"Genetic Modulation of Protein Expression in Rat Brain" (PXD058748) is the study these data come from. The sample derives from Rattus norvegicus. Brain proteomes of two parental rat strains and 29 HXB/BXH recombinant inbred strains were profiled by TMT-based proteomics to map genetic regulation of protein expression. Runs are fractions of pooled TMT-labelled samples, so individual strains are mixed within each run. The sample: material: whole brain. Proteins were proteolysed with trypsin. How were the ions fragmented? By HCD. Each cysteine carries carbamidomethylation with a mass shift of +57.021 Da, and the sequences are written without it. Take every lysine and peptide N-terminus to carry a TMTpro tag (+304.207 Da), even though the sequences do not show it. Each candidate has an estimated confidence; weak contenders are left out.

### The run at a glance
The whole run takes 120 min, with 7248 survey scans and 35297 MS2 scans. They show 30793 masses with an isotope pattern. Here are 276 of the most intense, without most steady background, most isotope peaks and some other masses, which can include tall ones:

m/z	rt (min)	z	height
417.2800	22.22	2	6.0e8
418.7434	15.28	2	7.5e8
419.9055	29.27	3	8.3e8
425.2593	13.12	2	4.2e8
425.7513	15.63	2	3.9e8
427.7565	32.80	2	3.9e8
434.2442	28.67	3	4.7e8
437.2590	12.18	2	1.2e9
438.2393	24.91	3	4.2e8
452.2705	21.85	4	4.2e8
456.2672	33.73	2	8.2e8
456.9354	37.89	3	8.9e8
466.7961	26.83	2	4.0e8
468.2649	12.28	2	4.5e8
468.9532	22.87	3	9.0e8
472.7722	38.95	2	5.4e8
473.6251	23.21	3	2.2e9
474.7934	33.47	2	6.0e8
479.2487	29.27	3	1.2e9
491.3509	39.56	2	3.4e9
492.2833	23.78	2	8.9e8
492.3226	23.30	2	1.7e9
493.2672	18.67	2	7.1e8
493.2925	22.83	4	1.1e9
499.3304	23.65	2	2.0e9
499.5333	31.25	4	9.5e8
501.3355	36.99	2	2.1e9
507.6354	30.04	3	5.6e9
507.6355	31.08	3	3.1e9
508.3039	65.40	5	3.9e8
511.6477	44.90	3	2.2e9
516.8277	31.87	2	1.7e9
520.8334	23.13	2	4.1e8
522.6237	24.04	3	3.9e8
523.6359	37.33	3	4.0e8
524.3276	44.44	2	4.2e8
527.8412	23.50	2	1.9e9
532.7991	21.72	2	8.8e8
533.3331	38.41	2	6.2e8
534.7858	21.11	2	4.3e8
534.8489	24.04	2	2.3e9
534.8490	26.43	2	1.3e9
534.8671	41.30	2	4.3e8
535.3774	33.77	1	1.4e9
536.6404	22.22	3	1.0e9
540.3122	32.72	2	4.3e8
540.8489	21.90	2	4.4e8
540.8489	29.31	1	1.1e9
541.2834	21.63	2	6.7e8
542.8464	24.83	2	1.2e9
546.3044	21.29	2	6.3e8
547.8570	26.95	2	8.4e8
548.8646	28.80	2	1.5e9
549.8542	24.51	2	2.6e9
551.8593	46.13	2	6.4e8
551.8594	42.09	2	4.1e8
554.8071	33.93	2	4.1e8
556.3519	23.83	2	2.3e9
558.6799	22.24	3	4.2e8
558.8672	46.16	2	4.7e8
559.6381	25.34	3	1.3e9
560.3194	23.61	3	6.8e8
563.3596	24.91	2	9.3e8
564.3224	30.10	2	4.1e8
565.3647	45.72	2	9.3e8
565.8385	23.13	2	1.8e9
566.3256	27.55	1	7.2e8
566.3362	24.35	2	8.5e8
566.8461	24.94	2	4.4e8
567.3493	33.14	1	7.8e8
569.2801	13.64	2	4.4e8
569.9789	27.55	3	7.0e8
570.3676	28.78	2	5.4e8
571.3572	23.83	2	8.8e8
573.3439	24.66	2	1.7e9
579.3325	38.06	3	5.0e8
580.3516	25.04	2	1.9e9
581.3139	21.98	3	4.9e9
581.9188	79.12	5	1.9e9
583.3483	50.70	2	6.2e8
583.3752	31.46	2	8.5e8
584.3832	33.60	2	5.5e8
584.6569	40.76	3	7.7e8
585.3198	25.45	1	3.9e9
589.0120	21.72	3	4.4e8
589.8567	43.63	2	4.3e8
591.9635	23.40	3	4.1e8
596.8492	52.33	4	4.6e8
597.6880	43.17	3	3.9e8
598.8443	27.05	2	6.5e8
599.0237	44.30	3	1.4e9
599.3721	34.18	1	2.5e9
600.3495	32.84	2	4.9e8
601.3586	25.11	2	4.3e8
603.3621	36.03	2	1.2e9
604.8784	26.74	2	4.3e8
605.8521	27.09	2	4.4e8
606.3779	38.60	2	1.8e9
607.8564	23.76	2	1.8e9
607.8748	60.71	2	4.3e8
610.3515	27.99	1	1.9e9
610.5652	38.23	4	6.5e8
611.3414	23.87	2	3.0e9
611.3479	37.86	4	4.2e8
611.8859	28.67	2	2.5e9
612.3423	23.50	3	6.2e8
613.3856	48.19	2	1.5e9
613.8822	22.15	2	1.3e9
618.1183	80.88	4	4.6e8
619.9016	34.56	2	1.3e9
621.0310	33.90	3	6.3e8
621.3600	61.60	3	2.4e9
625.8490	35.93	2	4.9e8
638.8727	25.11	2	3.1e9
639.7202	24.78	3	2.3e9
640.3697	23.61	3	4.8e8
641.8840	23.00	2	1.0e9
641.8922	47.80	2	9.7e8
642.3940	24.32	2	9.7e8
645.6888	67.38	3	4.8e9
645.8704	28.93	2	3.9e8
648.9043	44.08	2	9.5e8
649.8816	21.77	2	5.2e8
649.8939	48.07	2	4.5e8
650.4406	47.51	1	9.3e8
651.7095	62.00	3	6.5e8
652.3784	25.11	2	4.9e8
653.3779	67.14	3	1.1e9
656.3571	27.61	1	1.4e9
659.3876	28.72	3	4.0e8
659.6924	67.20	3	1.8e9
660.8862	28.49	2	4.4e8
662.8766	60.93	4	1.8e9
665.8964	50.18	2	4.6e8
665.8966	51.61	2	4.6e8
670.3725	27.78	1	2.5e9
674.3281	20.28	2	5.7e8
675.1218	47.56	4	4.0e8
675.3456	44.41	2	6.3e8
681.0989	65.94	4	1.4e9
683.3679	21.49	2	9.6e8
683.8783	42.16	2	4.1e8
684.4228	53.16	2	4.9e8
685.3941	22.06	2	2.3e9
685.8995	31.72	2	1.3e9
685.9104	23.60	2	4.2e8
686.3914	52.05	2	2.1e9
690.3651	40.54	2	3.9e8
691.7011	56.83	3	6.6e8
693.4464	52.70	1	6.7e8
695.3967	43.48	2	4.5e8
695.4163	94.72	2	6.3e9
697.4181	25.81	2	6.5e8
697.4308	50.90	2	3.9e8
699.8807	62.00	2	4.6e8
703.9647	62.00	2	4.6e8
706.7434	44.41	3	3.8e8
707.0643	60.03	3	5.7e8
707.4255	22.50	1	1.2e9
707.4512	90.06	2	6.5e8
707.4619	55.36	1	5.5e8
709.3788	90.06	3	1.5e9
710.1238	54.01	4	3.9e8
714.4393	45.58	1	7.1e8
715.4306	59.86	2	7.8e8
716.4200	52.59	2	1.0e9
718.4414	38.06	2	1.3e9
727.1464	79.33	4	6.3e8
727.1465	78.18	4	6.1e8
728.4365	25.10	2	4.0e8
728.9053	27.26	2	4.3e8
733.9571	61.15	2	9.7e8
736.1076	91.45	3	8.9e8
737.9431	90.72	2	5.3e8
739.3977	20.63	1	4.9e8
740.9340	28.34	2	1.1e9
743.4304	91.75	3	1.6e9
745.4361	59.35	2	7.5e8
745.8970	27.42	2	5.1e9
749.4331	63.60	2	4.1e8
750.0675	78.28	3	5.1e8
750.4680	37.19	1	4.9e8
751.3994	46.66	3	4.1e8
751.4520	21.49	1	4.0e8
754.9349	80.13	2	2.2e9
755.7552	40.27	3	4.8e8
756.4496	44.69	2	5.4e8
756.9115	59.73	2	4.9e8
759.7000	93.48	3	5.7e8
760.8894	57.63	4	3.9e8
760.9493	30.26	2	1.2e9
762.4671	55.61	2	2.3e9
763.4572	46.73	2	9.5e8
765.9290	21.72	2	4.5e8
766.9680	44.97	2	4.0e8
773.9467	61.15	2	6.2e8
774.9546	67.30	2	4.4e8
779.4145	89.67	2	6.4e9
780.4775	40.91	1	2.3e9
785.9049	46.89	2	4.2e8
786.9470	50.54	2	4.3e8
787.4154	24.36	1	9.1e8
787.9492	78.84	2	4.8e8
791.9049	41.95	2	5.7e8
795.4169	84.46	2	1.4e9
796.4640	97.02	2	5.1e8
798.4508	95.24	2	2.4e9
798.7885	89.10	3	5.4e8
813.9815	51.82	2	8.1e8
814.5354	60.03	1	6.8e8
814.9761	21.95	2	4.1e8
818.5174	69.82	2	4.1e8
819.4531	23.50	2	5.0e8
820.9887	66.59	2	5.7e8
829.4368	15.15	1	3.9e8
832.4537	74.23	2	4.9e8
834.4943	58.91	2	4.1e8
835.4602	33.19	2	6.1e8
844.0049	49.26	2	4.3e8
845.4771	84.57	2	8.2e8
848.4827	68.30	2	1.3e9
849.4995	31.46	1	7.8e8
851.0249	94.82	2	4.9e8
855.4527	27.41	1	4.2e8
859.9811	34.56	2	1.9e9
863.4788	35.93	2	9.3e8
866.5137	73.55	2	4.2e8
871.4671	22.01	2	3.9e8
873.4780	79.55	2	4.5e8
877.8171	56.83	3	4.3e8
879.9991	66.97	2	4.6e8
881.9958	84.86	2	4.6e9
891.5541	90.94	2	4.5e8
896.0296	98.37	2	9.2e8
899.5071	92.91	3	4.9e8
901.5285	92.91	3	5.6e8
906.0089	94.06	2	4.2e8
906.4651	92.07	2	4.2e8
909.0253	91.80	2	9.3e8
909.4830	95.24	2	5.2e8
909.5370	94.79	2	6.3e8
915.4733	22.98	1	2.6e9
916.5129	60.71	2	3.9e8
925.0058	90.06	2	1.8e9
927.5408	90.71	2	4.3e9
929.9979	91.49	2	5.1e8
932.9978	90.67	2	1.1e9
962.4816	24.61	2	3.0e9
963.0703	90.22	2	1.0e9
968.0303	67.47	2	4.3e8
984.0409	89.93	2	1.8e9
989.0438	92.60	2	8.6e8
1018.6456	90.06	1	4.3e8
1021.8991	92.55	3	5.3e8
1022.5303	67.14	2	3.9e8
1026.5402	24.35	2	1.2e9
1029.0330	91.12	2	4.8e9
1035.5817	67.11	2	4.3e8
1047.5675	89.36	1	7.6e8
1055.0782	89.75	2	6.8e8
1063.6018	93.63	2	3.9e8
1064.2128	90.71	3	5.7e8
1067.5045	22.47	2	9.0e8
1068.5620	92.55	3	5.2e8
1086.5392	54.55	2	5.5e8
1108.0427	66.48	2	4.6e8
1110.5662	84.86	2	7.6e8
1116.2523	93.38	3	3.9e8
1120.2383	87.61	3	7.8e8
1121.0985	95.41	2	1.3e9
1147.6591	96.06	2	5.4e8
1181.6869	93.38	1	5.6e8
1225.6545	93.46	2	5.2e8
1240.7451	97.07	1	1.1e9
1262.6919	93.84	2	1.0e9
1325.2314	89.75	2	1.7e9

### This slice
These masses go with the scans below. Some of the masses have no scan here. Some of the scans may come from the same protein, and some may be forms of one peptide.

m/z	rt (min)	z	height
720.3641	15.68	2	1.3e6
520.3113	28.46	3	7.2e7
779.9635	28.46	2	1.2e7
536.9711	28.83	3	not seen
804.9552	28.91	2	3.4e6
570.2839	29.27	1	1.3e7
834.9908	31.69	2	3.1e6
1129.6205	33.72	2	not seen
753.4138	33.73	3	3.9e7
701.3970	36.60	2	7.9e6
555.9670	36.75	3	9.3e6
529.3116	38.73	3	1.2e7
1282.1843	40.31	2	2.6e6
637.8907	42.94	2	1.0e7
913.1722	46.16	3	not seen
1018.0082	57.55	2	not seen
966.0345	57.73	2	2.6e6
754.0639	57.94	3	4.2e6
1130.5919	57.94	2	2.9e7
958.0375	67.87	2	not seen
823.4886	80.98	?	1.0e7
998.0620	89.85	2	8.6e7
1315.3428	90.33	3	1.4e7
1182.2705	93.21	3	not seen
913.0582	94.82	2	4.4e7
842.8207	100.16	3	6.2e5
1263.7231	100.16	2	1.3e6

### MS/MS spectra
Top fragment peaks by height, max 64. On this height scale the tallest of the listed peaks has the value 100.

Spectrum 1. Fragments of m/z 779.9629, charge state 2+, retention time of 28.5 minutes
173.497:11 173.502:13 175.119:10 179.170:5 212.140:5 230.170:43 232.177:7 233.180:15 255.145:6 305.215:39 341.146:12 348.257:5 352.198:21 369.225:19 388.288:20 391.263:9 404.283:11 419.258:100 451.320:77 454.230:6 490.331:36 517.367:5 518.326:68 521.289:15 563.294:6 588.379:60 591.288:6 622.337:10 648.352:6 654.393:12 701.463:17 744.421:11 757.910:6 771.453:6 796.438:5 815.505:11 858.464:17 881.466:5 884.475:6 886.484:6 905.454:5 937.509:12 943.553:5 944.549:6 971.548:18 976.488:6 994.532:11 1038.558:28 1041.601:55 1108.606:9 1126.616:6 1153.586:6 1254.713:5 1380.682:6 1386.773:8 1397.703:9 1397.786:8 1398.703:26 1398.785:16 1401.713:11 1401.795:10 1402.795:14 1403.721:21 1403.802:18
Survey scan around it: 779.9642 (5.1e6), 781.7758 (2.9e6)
Labelled peaks:
- 305.215: cleaved tag
- 341.146: internal PEN
- 391.263: a1
- 419.258: b1
- 451.320: y1
- 454.230: internal PENL
- 490.331: a2
- 518.326: b2
- 588.379: y2
- 591.288: internal PENLH
- 701.463: y3
- 744.421: b4
- 771.453: precursor-NH3++
- 815.505: y4
- 858.464: b5
- 943.553: a6
- 944.549: y5
- 971.548: b6
- 1041.601: y6
- 1108.606: b7
Suggested sequence: NVPENLHK (99%)
Source protein: Endoribonuclease LACTB2 (Lactb2, Q561R9)

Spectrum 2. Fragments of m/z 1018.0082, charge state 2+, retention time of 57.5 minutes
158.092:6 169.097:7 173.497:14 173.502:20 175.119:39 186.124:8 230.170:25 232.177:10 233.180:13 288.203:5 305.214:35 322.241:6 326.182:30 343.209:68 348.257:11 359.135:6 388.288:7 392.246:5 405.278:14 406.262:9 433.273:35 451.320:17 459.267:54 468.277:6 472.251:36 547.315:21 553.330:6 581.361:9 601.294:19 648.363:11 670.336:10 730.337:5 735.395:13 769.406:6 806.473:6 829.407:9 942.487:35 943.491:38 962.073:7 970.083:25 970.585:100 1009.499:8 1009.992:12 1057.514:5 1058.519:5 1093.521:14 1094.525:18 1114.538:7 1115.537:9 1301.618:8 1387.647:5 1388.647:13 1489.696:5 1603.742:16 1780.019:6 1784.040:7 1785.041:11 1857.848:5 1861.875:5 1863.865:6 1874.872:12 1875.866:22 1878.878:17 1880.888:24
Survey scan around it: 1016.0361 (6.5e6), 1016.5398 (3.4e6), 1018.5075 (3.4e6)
Labelled peaks:
- 158.092: y1-NH3
- 175.119: y1
- 305.214: cleaved tag
- 326.182: y3-NH3
- 343.209: y3
- 359.135: internal WGD
- 405.278: a1
- 433.273: b1
- 472.251: y4
- 547.315: b2
- 601.294: y5
- 648.363: b3
- 730.337: y6
- 735.395: b4
- 829.407: y7
- 942.487: y8
- 943.491: y8 13C
- 1009.499: precursor-NH3++
- 1009.992: precursor-NH3++ 13C
- 1057.514: y9
- 1058.519: y9 13C
- 1093.521: b7
- 1094.525: b7 13C
- 1114.538: y10
- 1115.537: y10 13C
- 1387.647: y12
Suggested sequence: QNTSWGDIVEEEPAR (99%)
Source protein: S-phase cyclin A-associated protein in the ER (Scaper, A0ABK0M1U7)

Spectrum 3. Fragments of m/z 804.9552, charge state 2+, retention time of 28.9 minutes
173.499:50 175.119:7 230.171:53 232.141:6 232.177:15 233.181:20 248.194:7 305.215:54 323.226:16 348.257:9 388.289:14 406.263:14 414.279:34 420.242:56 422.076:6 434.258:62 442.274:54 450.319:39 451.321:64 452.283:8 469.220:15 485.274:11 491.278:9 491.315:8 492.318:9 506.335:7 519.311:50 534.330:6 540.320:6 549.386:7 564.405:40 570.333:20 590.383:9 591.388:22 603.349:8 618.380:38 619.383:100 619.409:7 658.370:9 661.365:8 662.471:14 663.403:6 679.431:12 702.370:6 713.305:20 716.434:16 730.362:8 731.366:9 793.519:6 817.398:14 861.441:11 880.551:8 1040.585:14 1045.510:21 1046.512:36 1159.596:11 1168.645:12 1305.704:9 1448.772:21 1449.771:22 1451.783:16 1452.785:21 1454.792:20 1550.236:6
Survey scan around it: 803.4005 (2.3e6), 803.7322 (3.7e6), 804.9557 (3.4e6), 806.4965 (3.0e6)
Labelled peaks:
- 305.215: cleaved tag
- 414.279: a1
- 442.274: b1
- 451.321: y1
- 564.405: y2
- 570.333: b2
- 679.431: y3
- 702.370: a3
- 730.362: b3
- 817.398: b4
- 1045.510: b6
Suggested sequence: HQCSIDLK (99%)
Source protein: DNA damage inducible 1 homolog 2 (Ddi2, A0A8I5Y0Y2)

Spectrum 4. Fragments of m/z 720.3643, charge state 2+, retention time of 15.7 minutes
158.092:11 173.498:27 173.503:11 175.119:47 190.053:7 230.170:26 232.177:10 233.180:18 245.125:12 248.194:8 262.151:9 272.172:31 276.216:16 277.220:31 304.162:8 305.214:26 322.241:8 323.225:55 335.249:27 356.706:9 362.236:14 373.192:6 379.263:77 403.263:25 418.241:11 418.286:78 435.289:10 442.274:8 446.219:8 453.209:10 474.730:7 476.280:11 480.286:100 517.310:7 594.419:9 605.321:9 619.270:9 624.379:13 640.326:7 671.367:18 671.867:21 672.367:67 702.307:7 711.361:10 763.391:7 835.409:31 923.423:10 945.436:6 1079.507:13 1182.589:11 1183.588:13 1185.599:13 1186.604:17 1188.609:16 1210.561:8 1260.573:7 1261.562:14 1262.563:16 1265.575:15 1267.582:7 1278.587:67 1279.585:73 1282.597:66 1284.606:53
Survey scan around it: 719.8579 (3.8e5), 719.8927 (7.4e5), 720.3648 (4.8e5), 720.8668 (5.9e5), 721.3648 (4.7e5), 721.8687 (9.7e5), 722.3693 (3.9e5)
Labelled peaks:
- 158.092: y1-NH3
- 175.119: y1
- 245.125: y2-NH3
- 262.151: y2
- 305.214: cleaved tag
- 362.236: b1
- 418.241: y4
- 476.280: b2
- 517.310: y5
- 605.321: b3
- 711.361: precursor-H2O++
- 763.391: b5
- 835.409: y8
- 923.423: b6
- 1079.507: b8
Suggested sequence: GNEGTCVGVSR (90%)
Source protein: HECT and RLD domain containing E3 ubiquitin protein ligase family member 1 (Herc1, A0A0G2JTT6)

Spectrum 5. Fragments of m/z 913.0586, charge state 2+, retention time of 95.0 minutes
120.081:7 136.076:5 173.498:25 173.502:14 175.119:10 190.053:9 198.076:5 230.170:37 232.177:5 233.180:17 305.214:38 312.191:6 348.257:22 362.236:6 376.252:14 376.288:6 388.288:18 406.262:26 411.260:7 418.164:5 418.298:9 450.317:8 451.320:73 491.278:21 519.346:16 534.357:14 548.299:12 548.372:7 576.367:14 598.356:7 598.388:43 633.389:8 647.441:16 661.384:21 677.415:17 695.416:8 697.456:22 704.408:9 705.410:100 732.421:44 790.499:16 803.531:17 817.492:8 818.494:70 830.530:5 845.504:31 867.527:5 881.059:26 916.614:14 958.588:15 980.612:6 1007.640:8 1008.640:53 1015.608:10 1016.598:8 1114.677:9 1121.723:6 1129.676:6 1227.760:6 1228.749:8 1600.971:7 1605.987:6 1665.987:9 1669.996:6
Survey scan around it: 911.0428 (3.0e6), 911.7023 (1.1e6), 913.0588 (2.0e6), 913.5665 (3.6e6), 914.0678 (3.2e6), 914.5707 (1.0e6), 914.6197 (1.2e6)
Labelled peaks:
- 305.214: cleaved tag
- 348.257: a1
- 376.252: b1
- 451.320: y1
- 491.278: b2
- 534.357: y2-CH4SO
- 548.299: b3
- 598.356: y2
- 633.389: a4
- 647.441: y3-CH4SO
- 661.384: b4
- 732.421: b5
- 803.531: y5-CH4SO
- 845.504: b6
- 867.527: y5
- 881.059: precursor-CH4SO++
- 916.614: y6-CH4SO
- 958.588: b7
- 980.612: y6
- 1015.608: b8
- 1114.677: b9
- 1227.760: b10
Suggested sequence: ADGLAIIGVLM(+15.99)K (99%)
Source protein: Carbonic anhydrase 1 (Ca1, B0BNN3)

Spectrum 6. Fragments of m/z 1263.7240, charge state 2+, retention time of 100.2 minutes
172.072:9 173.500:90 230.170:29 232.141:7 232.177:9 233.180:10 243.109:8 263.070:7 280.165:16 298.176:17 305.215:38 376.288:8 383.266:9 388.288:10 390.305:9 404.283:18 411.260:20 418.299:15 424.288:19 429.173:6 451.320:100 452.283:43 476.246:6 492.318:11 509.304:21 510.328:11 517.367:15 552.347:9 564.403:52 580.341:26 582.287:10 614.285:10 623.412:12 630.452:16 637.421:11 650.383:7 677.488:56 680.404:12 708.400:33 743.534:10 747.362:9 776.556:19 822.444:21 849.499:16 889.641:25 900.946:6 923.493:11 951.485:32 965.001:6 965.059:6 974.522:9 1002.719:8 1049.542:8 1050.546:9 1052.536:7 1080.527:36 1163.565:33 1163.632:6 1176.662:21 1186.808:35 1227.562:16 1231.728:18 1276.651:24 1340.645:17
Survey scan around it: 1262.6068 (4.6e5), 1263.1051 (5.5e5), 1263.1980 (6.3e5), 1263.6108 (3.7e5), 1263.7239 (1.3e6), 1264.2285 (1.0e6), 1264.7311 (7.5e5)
Labelled peaks:
- 243.109: internal QN
- 280.165: internal LPS-H2O
- 298.176: internal LPS
- 305.215: cleaved tag
- 411.260: internal LPSI
- 424.288: a1
- 451.320: y1
- 452.283: b1
- 509.304: b2
- 510.328: internal PSILV
- 552.347: a3
- 564.403: y2
- 580.341: b3
- 623.412: internal PSILVL
- 677.488: y3
- 680.404: a4
- 708.400: b4
- 776.556: y4
- 822.444: b5
- 889.641: y5
- 923.493: a6
- 951.485: b6
- 965.059: y14-H2O++
- 1002.719: y6
- 1052.536: a7
- 1080.527: b7
- 1163.565: b8-CH4SO
- 1186.808: y8
- 1227.562: b8
- 1231.728: precursor-CH4SO++
- 1276.651: b9-CH4SO
- 1340.645: b9
Suggested sequence: FGAQNEEM(+15.99)LPSILVLLK (99%)
Source protein: Coatomer subunit gamma-1 (Copg1, Q4AEF8)

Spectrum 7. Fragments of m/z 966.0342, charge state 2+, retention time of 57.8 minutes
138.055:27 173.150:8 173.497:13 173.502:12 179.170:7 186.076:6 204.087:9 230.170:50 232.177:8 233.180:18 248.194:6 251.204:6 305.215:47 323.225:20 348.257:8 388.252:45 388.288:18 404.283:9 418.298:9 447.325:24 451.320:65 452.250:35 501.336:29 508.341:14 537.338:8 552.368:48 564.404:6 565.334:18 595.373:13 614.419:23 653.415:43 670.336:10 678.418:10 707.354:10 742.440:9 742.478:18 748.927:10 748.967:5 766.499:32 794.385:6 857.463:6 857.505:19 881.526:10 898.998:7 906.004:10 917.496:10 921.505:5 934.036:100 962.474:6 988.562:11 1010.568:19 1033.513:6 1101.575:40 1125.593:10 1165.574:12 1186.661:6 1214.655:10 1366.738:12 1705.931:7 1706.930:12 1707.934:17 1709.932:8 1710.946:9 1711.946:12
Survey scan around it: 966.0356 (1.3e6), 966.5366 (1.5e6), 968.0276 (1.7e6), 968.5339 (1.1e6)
Labelled peaks:
- 305.215: cleaved tag
- 451.320: y1
- 452.250: b1
- 501.336: b2-CH4SO
- 537.338: a2
- 552.368: y2
- 565.334: b2
- 614.419: b3-CH4SO
- 653.415: y3
- 678.418: b3
- 742.478: b4-CH4SO
- 766.499: y4
- 857.505: b5-CH4SO
- 881.526: y5
- 921.505: b5
- 934.036: precursor-CH4SO++
- 1010.568: y6
- 1033.513: b6-NH3
- 1101.575: b7-CH4SO
- 1125.593: y7
- 1165.574: b7
- 1214.655: b8-CH4SO
- 1366.738: y9
Suggested sequence: M(+15.99)ILQDEDITTK (99%)
Source protein: Plexin-A4 (Plxna4, D3ZES7)

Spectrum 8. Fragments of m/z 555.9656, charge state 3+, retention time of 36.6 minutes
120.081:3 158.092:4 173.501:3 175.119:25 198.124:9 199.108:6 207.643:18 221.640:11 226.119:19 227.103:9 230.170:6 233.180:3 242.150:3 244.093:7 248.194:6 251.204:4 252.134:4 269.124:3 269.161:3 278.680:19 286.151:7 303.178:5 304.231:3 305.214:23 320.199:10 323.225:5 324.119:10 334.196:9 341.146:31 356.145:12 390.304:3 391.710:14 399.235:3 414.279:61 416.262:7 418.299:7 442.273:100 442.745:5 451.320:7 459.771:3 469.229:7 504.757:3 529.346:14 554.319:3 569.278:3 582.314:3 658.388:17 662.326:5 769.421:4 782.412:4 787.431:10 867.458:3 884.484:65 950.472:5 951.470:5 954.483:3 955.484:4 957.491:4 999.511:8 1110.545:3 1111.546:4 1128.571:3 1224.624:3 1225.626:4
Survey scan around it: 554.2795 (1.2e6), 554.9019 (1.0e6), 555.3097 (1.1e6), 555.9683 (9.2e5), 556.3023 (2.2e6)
Labelled peaks:
- 158.092: y1-NH3
- 175.119: y1
- 198.124: internal PQ-CO
- 199.108: internal PE-CO
- 221.640: b1++
- 226.119: internal PQ
- 227.103: internal PE
- 242.150: internal LQ
- 244.093: internal QD
- 286.151: y2-NH3
- 303.178: y2
- 305.214: cleaved tag
- 334.196: b3++
- 341.146: internal PQD
- 356.145: internal PEE
- 391.710: b4++
- 399.235: y3-NH3
- 414.279: a1
- 416.262: y3
- 442.273: b1
- 442.745: y7++
- 469.229: internal PEEL
- 504.757: b6++
- 529.346: y4
- 569.278: b7++
- 582.314: internal PEELL
- 658.388: y5
- 769.421: y6-H2O
- 782.412: b4
- 787.431: y6
- 867.458: y7-NH3
- 884.484: y7
- 999.511: y8
- 1110.545: y9-NH3
- 1111.546: y9-NH3 13C
- 1224.624: y10
- 1225.626: y10 13C
Suggested sequence: HPQDPEELLQR (99%)
Source protein: InaD-like protein (Patj, F1MAD2)

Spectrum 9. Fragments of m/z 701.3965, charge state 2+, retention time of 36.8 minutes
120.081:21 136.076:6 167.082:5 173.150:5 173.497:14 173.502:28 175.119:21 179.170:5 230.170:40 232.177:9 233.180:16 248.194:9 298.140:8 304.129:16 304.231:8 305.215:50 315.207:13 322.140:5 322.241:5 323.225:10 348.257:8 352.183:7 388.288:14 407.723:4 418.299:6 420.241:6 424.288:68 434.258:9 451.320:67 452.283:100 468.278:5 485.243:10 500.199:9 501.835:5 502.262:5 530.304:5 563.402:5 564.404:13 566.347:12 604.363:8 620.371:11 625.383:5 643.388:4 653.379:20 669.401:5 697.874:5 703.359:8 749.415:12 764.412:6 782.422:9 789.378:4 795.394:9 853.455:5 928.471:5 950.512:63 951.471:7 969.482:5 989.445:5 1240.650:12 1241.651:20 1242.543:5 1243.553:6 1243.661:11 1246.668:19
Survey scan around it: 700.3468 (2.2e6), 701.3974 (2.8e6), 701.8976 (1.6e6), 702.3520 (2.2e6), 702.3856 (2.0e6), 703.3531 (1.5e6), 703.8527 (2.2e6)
Labelled peaks:
- 120.081: immonium F
- 298.140: internal PAE
- 305.215: cleaved tag
- 424.288: a1
- 451.320: y1
- 452.283: b1
- 500.199: internal PAESD
- 566.347: y2
- 620.371: b3
- 653.379: y3
- 749.415: b4
- 764.412: y4-H2O
- 782.422: y4
- 853.455: y5
- 950.512: y6
- 951.471: b6
Suggested sequence: FPAESDK (99%)
Source protein: Calcium-binding and coiled-coil domain-containing protein 1 (Calcoco1, Q66HR5)

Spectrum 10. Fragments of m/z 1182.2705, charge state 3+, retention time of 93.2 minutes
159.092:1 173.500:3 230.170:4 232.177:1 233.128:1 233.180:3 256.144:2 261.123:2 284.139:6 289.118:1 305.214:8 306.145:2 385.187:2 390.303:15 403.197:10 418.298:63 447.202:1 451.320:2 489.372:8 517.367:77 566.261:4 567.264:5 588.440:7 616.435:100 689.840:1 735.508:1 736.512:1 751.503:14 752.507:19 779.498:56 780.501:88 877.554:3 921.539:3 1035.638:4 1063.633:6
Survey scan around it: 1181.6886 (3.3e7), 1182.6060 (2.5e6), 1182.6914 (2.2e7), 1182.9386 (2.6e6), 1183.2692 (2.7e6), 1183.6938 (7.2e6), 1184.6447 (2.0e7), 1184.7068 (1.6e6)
Labelled peaks:
- 305.214: cleaved tag
- 451.320: y1
- 689.840: b10++
- 921.539: y5
Suggested sequence: GETHQGM(+15.99)GLFPSNFVTADLTAEPEMIK (60%)
Source protein: RCG55706 (Stam, A0A0G2K9W6), if the peptide is right

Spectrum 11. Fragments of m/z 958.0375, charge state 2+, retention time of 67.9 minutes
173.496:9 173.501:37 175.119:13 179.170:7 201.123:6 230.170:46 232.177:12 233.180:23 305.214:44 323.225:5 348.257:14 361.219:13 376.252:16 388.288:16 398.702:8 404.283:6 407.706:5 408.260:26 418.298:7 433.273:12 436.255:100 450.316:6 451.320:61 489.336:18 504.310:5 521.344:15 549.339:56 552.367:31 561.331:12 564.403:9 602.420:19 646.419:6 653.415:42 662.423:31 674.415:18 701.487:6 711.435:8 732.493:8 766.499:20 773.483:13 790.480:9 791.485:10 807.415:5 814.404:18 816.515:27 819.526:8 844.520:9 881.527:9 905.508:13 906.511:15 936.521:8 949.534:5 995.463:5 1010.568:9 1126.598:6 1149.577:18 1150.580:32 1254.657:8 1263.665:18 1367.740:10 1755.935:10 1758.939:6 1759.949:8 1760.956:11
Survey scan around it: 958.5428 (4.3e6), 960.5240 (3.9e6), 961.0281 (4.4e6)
Compared with scan 7, the neutral mass is about 15.99 Da lighter. The peaks in common include scan 7's y1, y2, y3, y4, y5 and y6. Moved by the same mass: that scan's b1 to 436.255, b2 to 549.339, b3 to 662.423, b5 to 905.508, b7 to 1149.577.
Labelled peaks:
- 305.214: cleaved tag
- 408.260: a1
- 436.255: b1
- 451.320: y1
- 521.344: a2
- 549.339: b2
- 552.367: y2
- 653.415: y3
- 662.423: b3
- 766.499: y4
- 790.480: b4
- 881.527: y5
- 905.508: b5
- 906.511: b5 13C
- 949.534: precursor-NH3++
- 1010.568: y6
- 1149.577: b7
Suggested sequence: MILQDEDITTK (99%)
Source protein: Plexin-A4 (Plxna4, D3ZES7)

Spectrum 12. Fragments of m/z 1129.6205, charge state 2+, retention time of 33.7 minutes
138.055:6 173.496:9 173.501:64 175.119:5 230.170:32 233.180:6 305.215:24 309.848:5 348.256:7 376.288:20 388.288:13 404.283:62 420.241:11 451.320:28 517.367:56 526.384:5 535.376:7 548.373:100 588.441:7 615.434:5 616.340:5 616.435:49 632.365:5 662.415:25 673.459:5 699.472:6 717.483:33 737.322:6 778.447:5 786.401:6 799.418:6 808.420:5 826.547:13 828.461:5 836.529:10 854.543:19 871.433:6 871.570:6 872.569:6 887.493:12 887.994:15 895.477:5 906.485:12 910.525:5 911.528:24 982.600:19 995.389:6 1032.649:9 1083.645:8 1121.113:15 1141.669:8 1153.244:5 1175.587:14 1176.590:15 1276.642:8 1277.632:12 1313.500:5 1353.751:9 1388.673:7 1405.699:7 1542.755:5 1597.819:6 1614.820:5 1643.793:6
Labelled peaks:
- 305.215: cleaved tag
- 376.288: a1
- 404.283: b1
- 451.320: y1
- 517.367: b2
- 548.373: y2
- 588.441: a3
- 616.435: b3
- 662.415: y3
- 699.472: b4-H2O
- 717.483: b4
- 826.547: a5
- 836.529: b5-H2O
- 854.543: b5
- 871.433: y13++
- 906.485: y5
- 982.600: b6
- 1083.645: b7
- 1121.113: precursor-NH3++
- 1175.587: y8
- 1176.590: y8 13C
- 1276.642: y9
Suggested sequence: VLVTHQTGPDEDNPK (99%)
Source protein: Plexin-A4 (Plxna4, D3ZES7)

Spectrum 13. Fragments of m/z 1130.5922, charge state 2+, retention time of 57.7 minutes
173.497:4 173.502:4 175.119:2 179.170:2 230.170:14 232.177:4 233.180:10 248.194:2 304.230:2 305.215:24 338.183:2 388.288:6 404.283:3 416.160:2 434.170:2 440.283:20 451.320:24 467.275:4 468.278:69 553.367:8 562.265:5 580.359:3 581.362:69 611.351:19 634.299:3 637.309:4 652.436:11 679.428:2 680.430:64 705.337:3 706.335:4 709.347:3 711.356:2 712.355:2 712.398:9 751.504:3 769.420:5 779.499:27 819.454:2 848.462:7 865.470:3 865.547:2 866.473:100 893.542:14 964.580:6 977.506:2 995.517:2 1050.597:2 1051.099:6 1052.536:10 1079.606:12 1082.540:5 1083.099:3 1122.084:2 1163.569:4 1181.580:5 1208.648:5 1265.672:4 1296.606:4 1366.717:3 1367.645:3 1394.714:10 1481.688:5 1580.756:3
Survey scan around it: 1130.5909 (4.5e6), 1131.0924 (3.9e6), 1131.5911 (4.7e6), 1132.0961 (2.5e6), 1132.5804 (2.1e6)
Labelled peaks:
- 305.215: cleaved tag
- 416.160: internal PGTC
- 440.283: a1
- 451.320: y1
- 468.278: b1
- 553.367: a2
- 581.362: b2
- 611.351: y2
- 652.436: a3
- 680.430: b3
- 712.398: y3
- 751.504: a4
- 769.420: y4
- 779.499: b4
- 848.462: y5-H2O
- 865.547: a5
- 866.473: y5
- 893.542: b5
- 964.580: b6
- 977.506: y6-H2O
- 995.517: y6
- 1052.536: y7
- 1079.606: b7
- 1122.084: precursor-NH3++
- 1163.569: y8-H2O
- 1181.580: y8
- 1208.648: b8
- 1265.672: b9
- 1296.606: y9
- 1366.717: a10
- 1367.645: y10
- 1394.714: b10
- 1481.688: y11
- 1580.756: y12
Suggested sequence: YLVVNADEGEPGTCK (99%)
Source protein: NADH dehydrogenase [ubiquinone] flavoprotein 1, mitochondrial (Ndufv1, A0A8I6ALF5)

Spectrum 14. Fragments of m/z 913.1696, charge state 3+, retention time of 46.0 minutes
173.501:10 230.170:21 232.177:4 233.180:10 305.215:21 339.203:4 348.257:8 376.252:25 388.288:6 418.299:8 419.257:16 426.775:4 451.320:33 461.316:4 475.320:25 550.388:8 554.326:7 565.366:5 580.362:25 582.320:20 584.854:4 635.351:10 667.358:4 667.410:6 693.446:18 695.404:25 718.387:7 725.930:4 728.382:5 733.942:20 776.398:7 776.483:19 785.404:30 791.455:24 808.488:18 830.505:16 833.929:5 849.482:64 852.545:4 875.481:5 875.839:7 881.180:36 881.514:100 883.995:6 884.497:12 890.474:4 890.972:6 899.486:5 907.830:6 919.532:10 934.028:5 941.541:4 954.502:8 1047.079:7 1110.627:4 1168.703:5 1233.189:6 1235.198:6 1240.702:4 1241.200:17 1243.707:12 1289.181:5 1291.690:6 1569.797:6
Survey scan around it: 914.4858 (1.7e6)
Labelled peaks:
- 305.215: cleaved tag
- 339.203: internal PLQ
- 426.775: b2++
- 451.320: y1
- 580.362: y2
- 584.854: y7++
- 693.446: y3
- 718.387: internal PLQHLE
- 728.382: b9++
- 776.398: b10-H2O++
- 785.404: b10++
- 830.505: y4
- 833.929: b11++
- 852.545: b2
- 890.474: b12++
- 890.972: b12++ 13C
- 941.541: y5-NH3
- 954.502: b13++
- 1110.627: b4
- 1168.703: y7
- 1569.797: b10
Suggested sequence: KDEESGGGSNPLQHLEK (99%)
Source protein: Coatomer subunit gamma-1 (Copg1, Q4AEF8)

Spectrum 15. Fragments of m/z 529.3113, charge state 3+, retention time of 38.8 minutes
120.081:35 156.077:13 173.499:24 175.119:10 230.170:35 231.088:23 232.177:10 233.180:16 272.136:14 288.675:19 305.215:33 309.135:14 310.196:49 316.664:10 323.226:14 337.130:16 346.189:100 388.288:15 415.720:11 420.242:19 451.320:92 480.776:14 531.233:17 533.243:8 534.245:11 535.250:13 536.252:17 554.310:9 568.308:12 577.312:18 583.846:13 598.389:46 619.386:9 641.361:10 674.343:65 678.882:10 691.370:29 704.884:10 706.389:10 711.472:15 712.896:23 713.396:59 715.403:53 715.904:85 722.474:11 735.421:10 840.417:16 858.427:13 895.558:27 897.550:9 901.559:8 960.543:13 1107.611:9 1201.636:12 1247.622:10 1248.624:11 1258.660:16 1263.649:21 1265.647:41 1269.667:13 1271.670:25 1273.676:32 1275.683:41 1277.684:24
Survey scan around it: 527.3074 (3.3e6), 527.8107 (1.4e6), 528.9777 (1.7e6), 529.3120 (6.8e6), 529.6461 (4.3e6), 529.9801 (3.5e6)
Labelled peaks:
- 120.081: immonium F
- 288.675: b2++
- 305.215: cleaved tag
- 346.189: b3++
- 420.242: b1
- 451.320: y1
- 568.308: b7++
- 583.846: y7++
- 598.389: y2
- 674.343: b3-NH3
- 691.370: b3
- 711.472: y3
- 858.427: b5-NH3
- 895.558: y5
Suggested sequence: DRDPSLFK (99%)
Source protein: Multidrug resistance-associated protein 1 (Abcc1, Q8CG09)

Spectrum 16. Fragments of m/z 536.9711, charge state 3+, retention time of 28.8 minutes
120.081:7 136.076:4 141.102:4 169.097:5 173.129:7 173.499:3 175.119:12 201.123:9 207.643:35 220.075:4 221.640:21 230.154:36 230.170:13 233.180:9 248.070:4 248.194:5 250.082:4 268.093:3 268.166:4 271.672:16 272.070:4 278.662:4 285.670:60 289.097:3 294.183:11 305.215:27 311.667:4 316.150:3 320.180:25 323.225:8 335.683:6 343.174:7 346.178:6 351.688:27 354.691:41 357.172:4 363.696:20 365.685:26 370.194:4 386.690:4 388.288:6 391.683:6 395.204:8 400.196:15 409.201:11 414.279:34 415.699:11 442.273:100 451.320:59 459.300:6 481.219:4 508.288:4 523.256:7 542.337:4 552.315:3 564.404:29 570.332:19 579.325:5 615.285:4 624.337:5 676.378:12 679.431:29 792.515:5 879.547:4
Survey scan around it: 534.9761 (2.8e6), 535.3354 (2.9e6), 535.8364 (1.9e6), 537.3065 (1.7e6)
The same neutral mass as scan 3, at another charge and at about the same time. The peaks in common include that scan's b1, b2, y1, y2 and y3.
Labelled peaks:
- 173.129: internal SI-CO
- 201.123: internal SI
- 220.075: internal CS-CO
- 221.640: b1++
- 248.070: internal CS
- 285.670: b2++
- 289.097: internal QC
- 305.215: cleaved tag
- 316.150: internal SID
- 357.172: b3-NH3++
- 365.685: b3++
- 400.196: b4-H2O++
- 409.201: b4++
- 414.279: a1
- 442.273: b1
- 451.320: y1
- 523.256: b6++
- 542.337: a2
- 564.404: y2
- 570.332: b2
- 679.431: y3
- 792.515: y4
- 879.547: y5
Suggested sequence: HQCSIDLK (99%)
Source protein: DNA damage inducible 1 homolog 2 (Ddi2, A0A8I5Y0Y2)

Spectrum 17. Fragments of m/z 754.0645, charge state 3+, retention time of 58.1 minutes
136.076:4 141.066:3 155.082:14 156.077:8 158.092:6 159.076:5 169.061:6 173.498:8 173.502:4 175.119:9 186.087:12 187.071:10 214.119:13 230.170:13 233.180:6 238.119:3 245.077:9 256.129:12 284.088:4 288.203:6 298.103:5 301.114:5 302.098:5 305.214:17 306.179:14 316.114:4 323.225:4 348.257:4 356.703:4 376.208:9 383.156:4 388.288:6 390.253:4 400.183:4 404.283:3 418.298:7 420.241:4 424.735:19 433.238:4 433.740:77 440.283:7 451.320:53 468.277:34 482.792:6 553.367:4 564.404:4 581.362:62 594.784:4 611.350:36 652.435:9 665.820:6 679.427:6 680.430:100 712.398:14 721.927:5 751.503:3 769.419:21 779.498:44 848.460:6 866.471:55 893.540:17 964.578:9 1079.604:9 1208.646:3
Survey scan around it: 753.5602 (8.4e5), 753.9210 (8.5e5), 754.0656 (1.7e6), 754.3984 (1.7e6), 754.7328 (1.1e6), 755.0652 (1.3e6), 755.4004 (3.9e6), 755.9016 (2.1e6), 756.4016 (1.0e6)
The same neutral mass as scan 13, in a different charge state and at about the same time. The peaks in common include that scan's b6, b7, b8, y1, y2, y3, y4 and y5.
Labelled peaks:
- 136.076: immonium Y
- 141.066: internal GT-H2O
- 155.082: internal PG
- 158.092: internal NA-CO
- 159.076: internal GT
- 186.087: internal NA
- 187.071: internal AD
- 214.119: internal VN
- 238.119: internal PGT-H2O
- 245.077: internal DE
- 256.129: internal PGT
- 284.088: internal DEG-H2O
- 298.103: internal ADE-H2O
- 301.114: internal NAD
- 302.098: internal DEG
- 305.214: cleaved tag
- 306.179: y2++
- 316.114: internal ADE
- 356.703: y3++
- 376.208: y4-H2O++
- 400.183: internal VNAD
- 424.735: y5-H2O++
- 433.740: y5++
- 440.283: a1
- 451.320: y1
- 468.277: b1
- 553.367: a2
- 581.362: b2
- 611.350: y2
- 652.435: a3
- 680.430: b3
- 712.398: y3
- 751.503: a4
- 769.419: y4
- 779.498: b4
- 848.460: y5-H2O
- 866.471: y5
- 893.540: b5
- 964.578: b6
- 1079.604: b7
- 1208.646: b8
Suggested sequence: YLVVNADEGEPGTCK (99%)
Source protein: NADH dehydrogenase [ubiquinone] flavoprotein 1, mitochondrial (Ndufv1, A0A8I6ALF5)

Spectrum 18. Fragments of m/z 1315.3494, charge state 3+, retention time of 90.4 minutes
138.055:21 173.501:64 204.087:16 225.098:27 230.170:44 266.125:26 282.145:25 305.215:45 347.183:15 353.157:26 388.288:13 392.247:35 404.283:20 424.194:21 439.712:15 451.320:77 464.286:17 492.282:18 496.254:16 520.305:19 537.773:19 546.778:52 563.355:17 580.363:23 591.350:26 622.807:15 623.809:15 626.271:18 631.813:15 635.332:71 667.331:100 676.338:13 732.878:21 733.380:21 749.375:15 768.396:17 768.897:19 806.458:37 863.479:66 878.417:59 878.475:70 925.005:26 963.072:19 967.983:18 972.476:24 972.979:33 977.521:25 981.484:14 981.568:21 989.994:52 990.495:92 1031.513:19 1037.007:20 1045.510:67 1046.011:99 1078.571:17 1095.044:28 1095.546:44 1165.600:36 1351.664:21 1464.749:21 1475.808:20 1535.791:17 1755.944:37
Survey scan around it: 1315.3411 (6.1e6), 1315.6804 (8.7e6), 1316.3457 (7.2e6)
Labelled peaks:
- 225.098: internal SH
- 266.125: internal HQ
- 282.145: internal PPS
- 305.215: cleaved tag
- 353.157: internal SHQ
- 392.247: b1
- 424.194: internal ASHQ
- 451.320: y1
- 492.282: internal PPSPL
- 520.305: b2
- 580.363: y2
- 591.350: internal PPSPLV
- 635.332: b3
- 749.375: b5
- 806.458: y4
- 863.479: y5
- 878.417: b6
- 878.475: y14++
- 972.476: b17-H2O++
- 972.979: b17-H2O++ 13C
- 977.521: y6
- 981.484: b17++
- 1045.510: b18++
- 1046.011: b18++ 13C
- 1078.571: y7
- 1095.044: b19++
- 1095.546: b19++ 13C
- 1165.600: y8
- 1351.664: b11
- 1464.749: b12
- 1535.791: b13
- 1755.944: y14
Suggested sequence: SQDGGELTSTALAMASHQVPPSPLVSTNGPEEK (99%)
Source protein: Homer protein homolog 3 (Homer3, Q9Z2X5)

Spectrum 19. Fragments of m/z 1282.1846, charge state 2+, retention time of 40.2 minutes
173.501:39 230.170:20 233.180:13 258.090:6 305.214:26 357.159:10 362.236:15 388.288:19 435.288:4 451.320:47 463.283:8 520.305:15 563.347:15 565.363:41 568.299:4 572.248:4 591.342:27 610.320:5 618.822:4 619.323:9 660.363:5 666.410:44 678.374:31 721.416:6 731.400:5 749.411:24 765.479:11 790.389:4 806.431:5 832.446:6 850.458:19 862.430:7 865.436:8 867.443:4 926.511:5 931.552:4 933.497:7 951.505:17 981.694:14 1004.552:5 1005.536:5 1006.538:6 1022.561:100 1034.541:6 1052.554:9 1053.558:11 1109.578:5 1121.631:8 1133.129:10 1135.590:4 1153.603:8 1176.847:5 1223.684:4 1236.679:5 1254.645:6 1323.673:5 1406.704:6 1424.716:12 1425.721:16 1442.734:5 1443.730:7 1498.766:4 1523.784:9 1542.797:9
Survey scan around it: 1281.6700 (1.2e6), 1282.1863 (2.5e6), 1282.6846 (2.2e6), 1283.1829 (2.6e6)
Labelled peaks:
- 258.090: internal PC
- 305.214: cleaved tag
- 357.159: internal VPC
- 362.236: b1
- 435.288: a2
- 451.320: y1
- 463.283: b2
- 520.305: b3
- 563.347: a4
- 565.363: y2
- 572.248: internal PCVTN
- 591.342: b4
- 660.363: b5-H2O
- 666.410: y3
- 678.374: b5
- 721.416: a6
- 731.400: b6-H2O
- 749.411: b6
- 765.479: y4
- 832.446: b7-H2O
- 850.458: b7
- 933.497: b8-H2O
- 951.505: b8
- 1004.552: y6-H2O
- 1005.536: y6-NH3
- 1006.538: y6-NH3 13C
- 1022.561: y6
- 1034.541: b9-H2O
- 1052.554: b9
- 1053.558: b9 13C
- 1121.631: y7
- 1135.590: b10-H2O
- 1153.603: b10
- 1254.645: b11
- 1323.673: b12-H2O
- 1424.716: b13-H2O
- 1425.721: b13-H2O 13C
- 1442.734: b13
- 1443.730: b13 13C
- 1523.784: b14-H2O
Suggested sequence: GTGASATTTTTSTVPCVTNK (99%)
Source protein: Poly(rC) binding protein 2 (Pcbp2, A0A8I6AP00)

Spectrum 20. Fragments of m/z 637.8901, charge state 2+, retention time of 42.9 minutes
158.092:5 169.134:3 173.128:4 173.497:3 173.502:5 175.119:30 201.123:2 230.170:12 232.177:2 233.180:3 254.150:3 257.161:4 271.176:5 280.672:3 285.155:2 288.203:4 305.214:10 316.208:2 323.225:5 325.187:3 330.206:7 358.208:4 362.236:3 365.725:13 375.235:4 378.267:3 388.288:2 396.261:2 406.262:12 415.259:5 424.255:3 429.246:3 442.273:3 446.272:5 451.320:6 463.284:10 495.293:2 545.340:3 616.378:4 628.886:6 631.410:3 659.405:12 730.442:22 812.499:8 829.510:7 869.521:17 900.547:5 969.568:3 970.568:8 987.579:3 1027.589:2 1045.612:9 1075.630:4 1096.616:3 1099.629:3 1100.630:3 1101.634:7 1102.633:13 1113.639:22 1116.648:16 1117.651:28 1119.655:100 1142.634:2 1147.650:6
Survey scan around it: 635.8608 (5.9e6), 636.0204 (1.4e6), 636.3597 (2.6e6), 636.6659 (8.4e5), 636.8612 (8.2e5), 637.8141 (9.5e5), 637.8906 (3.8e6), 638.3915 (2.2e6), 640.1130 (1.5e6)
Labelled peaks:
- 158.092: y1-NH3
- 175.119: y1
- 254.150: internal GPV
- 271.176: y2-NH3
- 288.203: y2
- 305.214: cleaved tag
- 325.187: internal GPVA
- 358.208: y3-NH3
- 375.235: y3
- 378.267: a1
- 406.262: b1
- 429.246: y4-NH3
- 446.272: y4
- 463.284: b2
- 545.340: y5
- 616.378: y6
- 628.886: precursor-H2O++
- 631.410: a4
- 659.405: b4
- 730.442: b5
- 812.499: y8
- 829.510: b6
- 869.521: y9
- 900.547: b7
- 969.568: b8-H2O
- 987.579: b8
Suggested sequence: TGPVAVASLR (99%)
Source protein: RIKEN cDNA D430041D05 gene like (G2, A0A8I6GJS5)

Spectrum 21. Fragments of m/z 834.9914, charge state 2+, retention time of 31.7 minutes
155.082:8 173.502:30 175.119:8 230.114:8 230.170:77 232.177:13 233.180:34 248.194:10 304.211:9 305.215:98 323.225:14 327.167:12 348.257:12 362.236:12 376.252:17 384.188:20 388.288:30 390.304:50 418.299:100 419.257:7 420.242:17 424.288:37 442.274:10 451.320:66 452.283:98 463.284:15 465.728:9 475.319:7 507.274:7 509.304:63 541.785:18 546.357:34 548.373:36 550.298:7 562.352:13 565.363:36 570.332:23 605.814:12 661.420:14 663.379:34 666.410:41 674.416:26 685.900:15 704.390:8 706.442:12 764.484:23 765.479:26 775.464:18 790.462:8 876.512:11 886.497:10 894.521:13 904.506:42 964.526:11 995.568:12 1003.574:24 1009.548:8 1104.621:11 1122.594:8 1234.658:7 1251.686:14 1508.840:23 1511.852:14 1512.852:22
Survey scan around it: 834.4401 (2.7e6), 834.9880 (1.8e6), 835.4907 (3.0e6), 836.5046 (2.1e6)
Labelled peaks:
- 305.215: cleaved tag
- 390.304: a1
- 418.299: b1
- 451.320: y1
- 546.357: b2
- 565.363: y2
- 666.410: y3
- 674.416: b3
- 765.479: y4
- 775.464: b4
- 876.512: y5-H2O
- 886.497: b5-H2O
- 894.521: y5
- 904.506: b5
- 995.568: y6
- 1003.574: b6
- 1104.621: b7
- 1234.658: y8-NH3
- 1251.686: y8
Suggested sequence: IQQTEVTNK (99%)
Source protein: Myomegalin (Pde4dip, Q9WUJ3)
Probably co-isolated: ASVVSTDGTPK/2 at m/z 835.48, with b2 463.284, y2 548.373, b3 562.352, b4 661.420, y4 706.442, b7 964.526, y7 1009.548, b9 1122.594

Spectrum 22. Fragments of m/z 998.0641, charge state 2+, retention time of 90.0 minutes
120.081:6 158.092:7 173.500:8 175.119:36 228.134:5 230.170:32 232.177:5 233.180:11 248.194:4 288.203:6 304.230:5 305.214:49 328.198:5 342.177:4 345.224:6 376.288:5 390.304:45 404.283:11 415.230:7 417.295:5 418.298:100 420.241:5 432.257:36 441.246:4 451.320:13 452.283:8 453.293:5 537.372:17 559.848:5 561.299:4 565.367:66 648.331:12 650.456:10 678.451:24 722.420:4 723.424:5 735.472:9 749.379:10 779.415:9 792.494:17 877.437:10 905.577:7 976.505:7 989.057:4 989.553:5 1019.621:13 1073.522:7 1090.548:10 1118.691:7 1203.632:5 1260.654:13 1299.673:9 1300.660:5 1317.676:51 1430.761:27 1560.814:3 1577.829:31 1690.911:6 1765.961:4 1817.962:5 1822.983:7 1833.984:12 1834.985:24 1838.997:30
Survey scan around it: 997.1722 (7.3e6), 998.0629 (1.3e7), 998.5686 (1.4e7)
Labelled peaks:
- 120.081: immonium F
- 158.092: y1-NH3
- 175.119: y1
- 228.134: internal LN
- 288.203: y2
- 305.214: cleaved tag
- 328.198: y3-NH3
- 342.177: internal NVQ
- 345.224: y3
- 390.304: a1
- 415.230: y4-NH3
- 418.298: b1
- 432.257: y4
- 537.372: a2
- 561.299: y5
- 565.367: b2
- 648.331: y6
- 650.456: a3
- 678.451: b3
- 735.472: b4
- 749.379: y7
- 792.494: b5
- 877.437: y8
- 905.577: b6
- 976.505: y9
- 989.057: precursor-H2O++
- 989.553: precursor-NH3++
- 1019.621: b7
- 1073.522: y10-NH3
- 1090.548: y10
- 1118.691: b8
- 1203.632: y11
- 1260.654: y12
- 1299.673: y13-H2O
- 1300.660: y13-NH3
- 1317.676: y13
- 1430.761: y14
- 1560.814: y15-NH3
- 1577.829: y15
- 1690.911: b14-NH3
Suggested sequence: LFIGGLNVQTSESGLR (99%)
Source protein: Heterogeneous nuclear ribonucleoprotein A0 (Hnrnpa0, A0ABK0LU98)

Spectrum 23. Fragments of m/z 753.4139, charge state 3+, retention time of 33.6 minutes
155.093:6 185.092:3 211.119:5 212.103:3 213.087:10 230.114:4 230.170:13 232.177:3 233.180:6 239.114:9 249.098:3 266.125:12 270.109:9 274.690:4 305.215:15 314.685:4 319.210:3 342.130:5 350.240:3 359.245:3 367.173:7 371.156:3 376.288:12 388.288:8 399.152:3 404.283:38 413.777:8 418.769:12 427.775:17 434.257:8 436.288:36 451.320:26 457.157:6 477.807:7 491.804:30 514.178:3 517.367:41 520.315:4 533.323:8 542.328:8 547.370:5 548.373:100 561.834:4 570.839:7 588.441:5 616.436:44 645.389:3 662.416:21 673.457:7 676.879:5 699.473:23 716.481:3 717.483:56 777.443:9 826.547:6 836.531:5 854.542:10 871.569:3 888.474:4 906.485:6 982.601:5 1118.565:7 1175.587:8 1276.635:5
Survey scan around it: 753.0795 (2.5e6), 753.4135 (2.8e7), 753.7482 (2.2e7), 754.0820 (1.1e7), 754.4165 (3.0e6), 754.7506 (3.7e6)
Same neutral mass as scan 12, at another charge and at about the same time. Shared peaks include that scan's b5, b6, y1, y2, y3, y5, y8 and y9.
Labelled peaks:
- 185.092: internal PD-CO
- 211.119: internal TH-CO
- 212.103: internal NP
- 213.087: internal PD
- 230.114: internal QT
- 239.114: internal TH
- 266.125: internal HQ
- 270.109: internal GPD
- 274.690: y2++
- 305.215: cleaved tag
- 342.130: internal PDE
- 367.173: internal THQ
- 371.156: internal TGPD
- 376.288: a1
- 399.152: internal GPDE
- 404.283: b1
- 418.769: b5-H2O++
- 427.775: b5++
- 451.320: y1
- 457.157: internal PDED
- 491.804: b6++
- 517.367: b2
- 533.323: b7-H2O++
- 542.328: b7++
- 548.373: y2
- 561.834: b8-H2O++
- 570.839: b8++
- 588.441: a3
- 616.436: b3
- 645.389: y3-NH3
- 662.416: y3
- 676.879: b10++
- 699.473: b4-H2O
- 717.483: b4
- 777.443: y4
- 826.547: a5
- 836.531: b5-H2O
- 854.542: b5
- 888.474: y5-H2O
- 906.485: y5
- 982.601: b6
- 1118.565: y7
- 1175.587: y8
- 1276.635: y9
Suggested sequence: VLVTHQTGPDEDNPK (99%)
Source protein: Plexin-A4 (Plxna4, D3ZES7)

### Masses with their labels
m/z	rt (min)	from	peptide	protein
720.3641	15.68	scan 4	GNEGTCVGVSR	Herc1
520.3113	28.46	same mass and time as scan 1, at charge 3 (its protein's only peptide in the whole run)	NVPENLHK	Lactb2 (rests on one peptide)
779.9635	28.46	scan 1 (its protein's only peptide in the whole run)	NVPENLHK	Lactb2 (rests on one peptide)
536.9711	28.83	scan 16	HQCSIDLK	Ddi2
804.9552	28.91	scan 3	HQCSIDLK	Ddi2
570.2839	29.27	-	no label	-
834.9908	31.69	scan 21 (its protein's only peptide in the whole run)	IQQTEVTNK	Pde4dip (rests on one peptide)
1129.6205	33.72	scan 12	VLVTHQTGPDEDNPK	Plxna4
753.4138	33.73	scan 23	VLVTHQTGPDEDNPK	Plxna4
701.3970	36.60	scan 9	FPAESDK	Calcoco1
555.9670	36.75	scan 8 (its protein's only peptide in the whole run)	HPQDPEELLQR	Patj (rests on one peptide)
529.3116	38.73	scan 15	DRDPSLFK	Abcc1
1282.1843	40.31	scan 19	GTGASATTTTTSTVPCVTNK	Pcbp2
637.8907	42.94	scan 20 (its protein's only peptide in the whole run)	TGPVAVASLR	RIKEN cDNA D430041D05 gene like (A0A8I6GJS5) (rests on one peptide)
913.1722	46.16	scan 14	KDEESGGGSNPLQHLEK	Copg1
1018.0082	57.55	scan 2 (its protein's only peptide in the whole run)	QNTSWGDIVEEEPAR	Scaper (rests on one peptide)
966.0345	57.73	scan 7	M(+15.99)ILQDEDITTK	Plxna4
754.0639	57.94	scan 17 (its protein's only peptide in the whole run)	YLVVNADEGEPGTCK	Ndufv1 (rests on one peptide)
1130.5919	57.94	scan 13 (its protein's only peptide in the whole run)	YLVVNADEGEPGTCK	Ndufv1 (rests on one peptide)
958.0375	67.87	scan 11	MILQDEDITTK	Plxna4
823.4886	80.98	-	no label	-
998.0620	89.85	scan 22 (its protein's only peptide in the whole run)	LFIGGLNVQTSESGLR	Hnrnpa0 (rests on one peptide)
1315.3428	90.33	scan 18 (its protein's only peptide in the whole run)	SQDGGELTSTALAMASHQVPPSPLVSTNGPEEK	Homer3 (rests on one peptide)
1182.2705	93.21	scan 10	GETHQGM(+15.99)GLFPSNFVTADLTAEPEMIK (uncertain)	Stam, if the peptide is right
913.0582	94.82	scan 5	ADGLAIIGVLM(+15.99)K	Ca1
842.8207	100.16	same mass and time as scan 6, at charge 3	FGAQNEEM(+15.99)LPSILVLLK	Copg1
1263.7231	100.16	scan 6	FGAQNEEM(+15.99)LPSILVLLK	Copg1

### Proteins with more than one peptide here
- Scans 6 and 14: 2 peptides of Coatomer subunit gamma-1 (Copg1, Q4AEF8). These scans cover residues 8-24 and 498-514 of its 874 residues.
- Scans 7, 11, 12 and 23: 2 peptides of Plexin-A4 (Plxna4, D3ZES7). These scans cover residues 79-93 and 1562-1572 of its 1893 residues.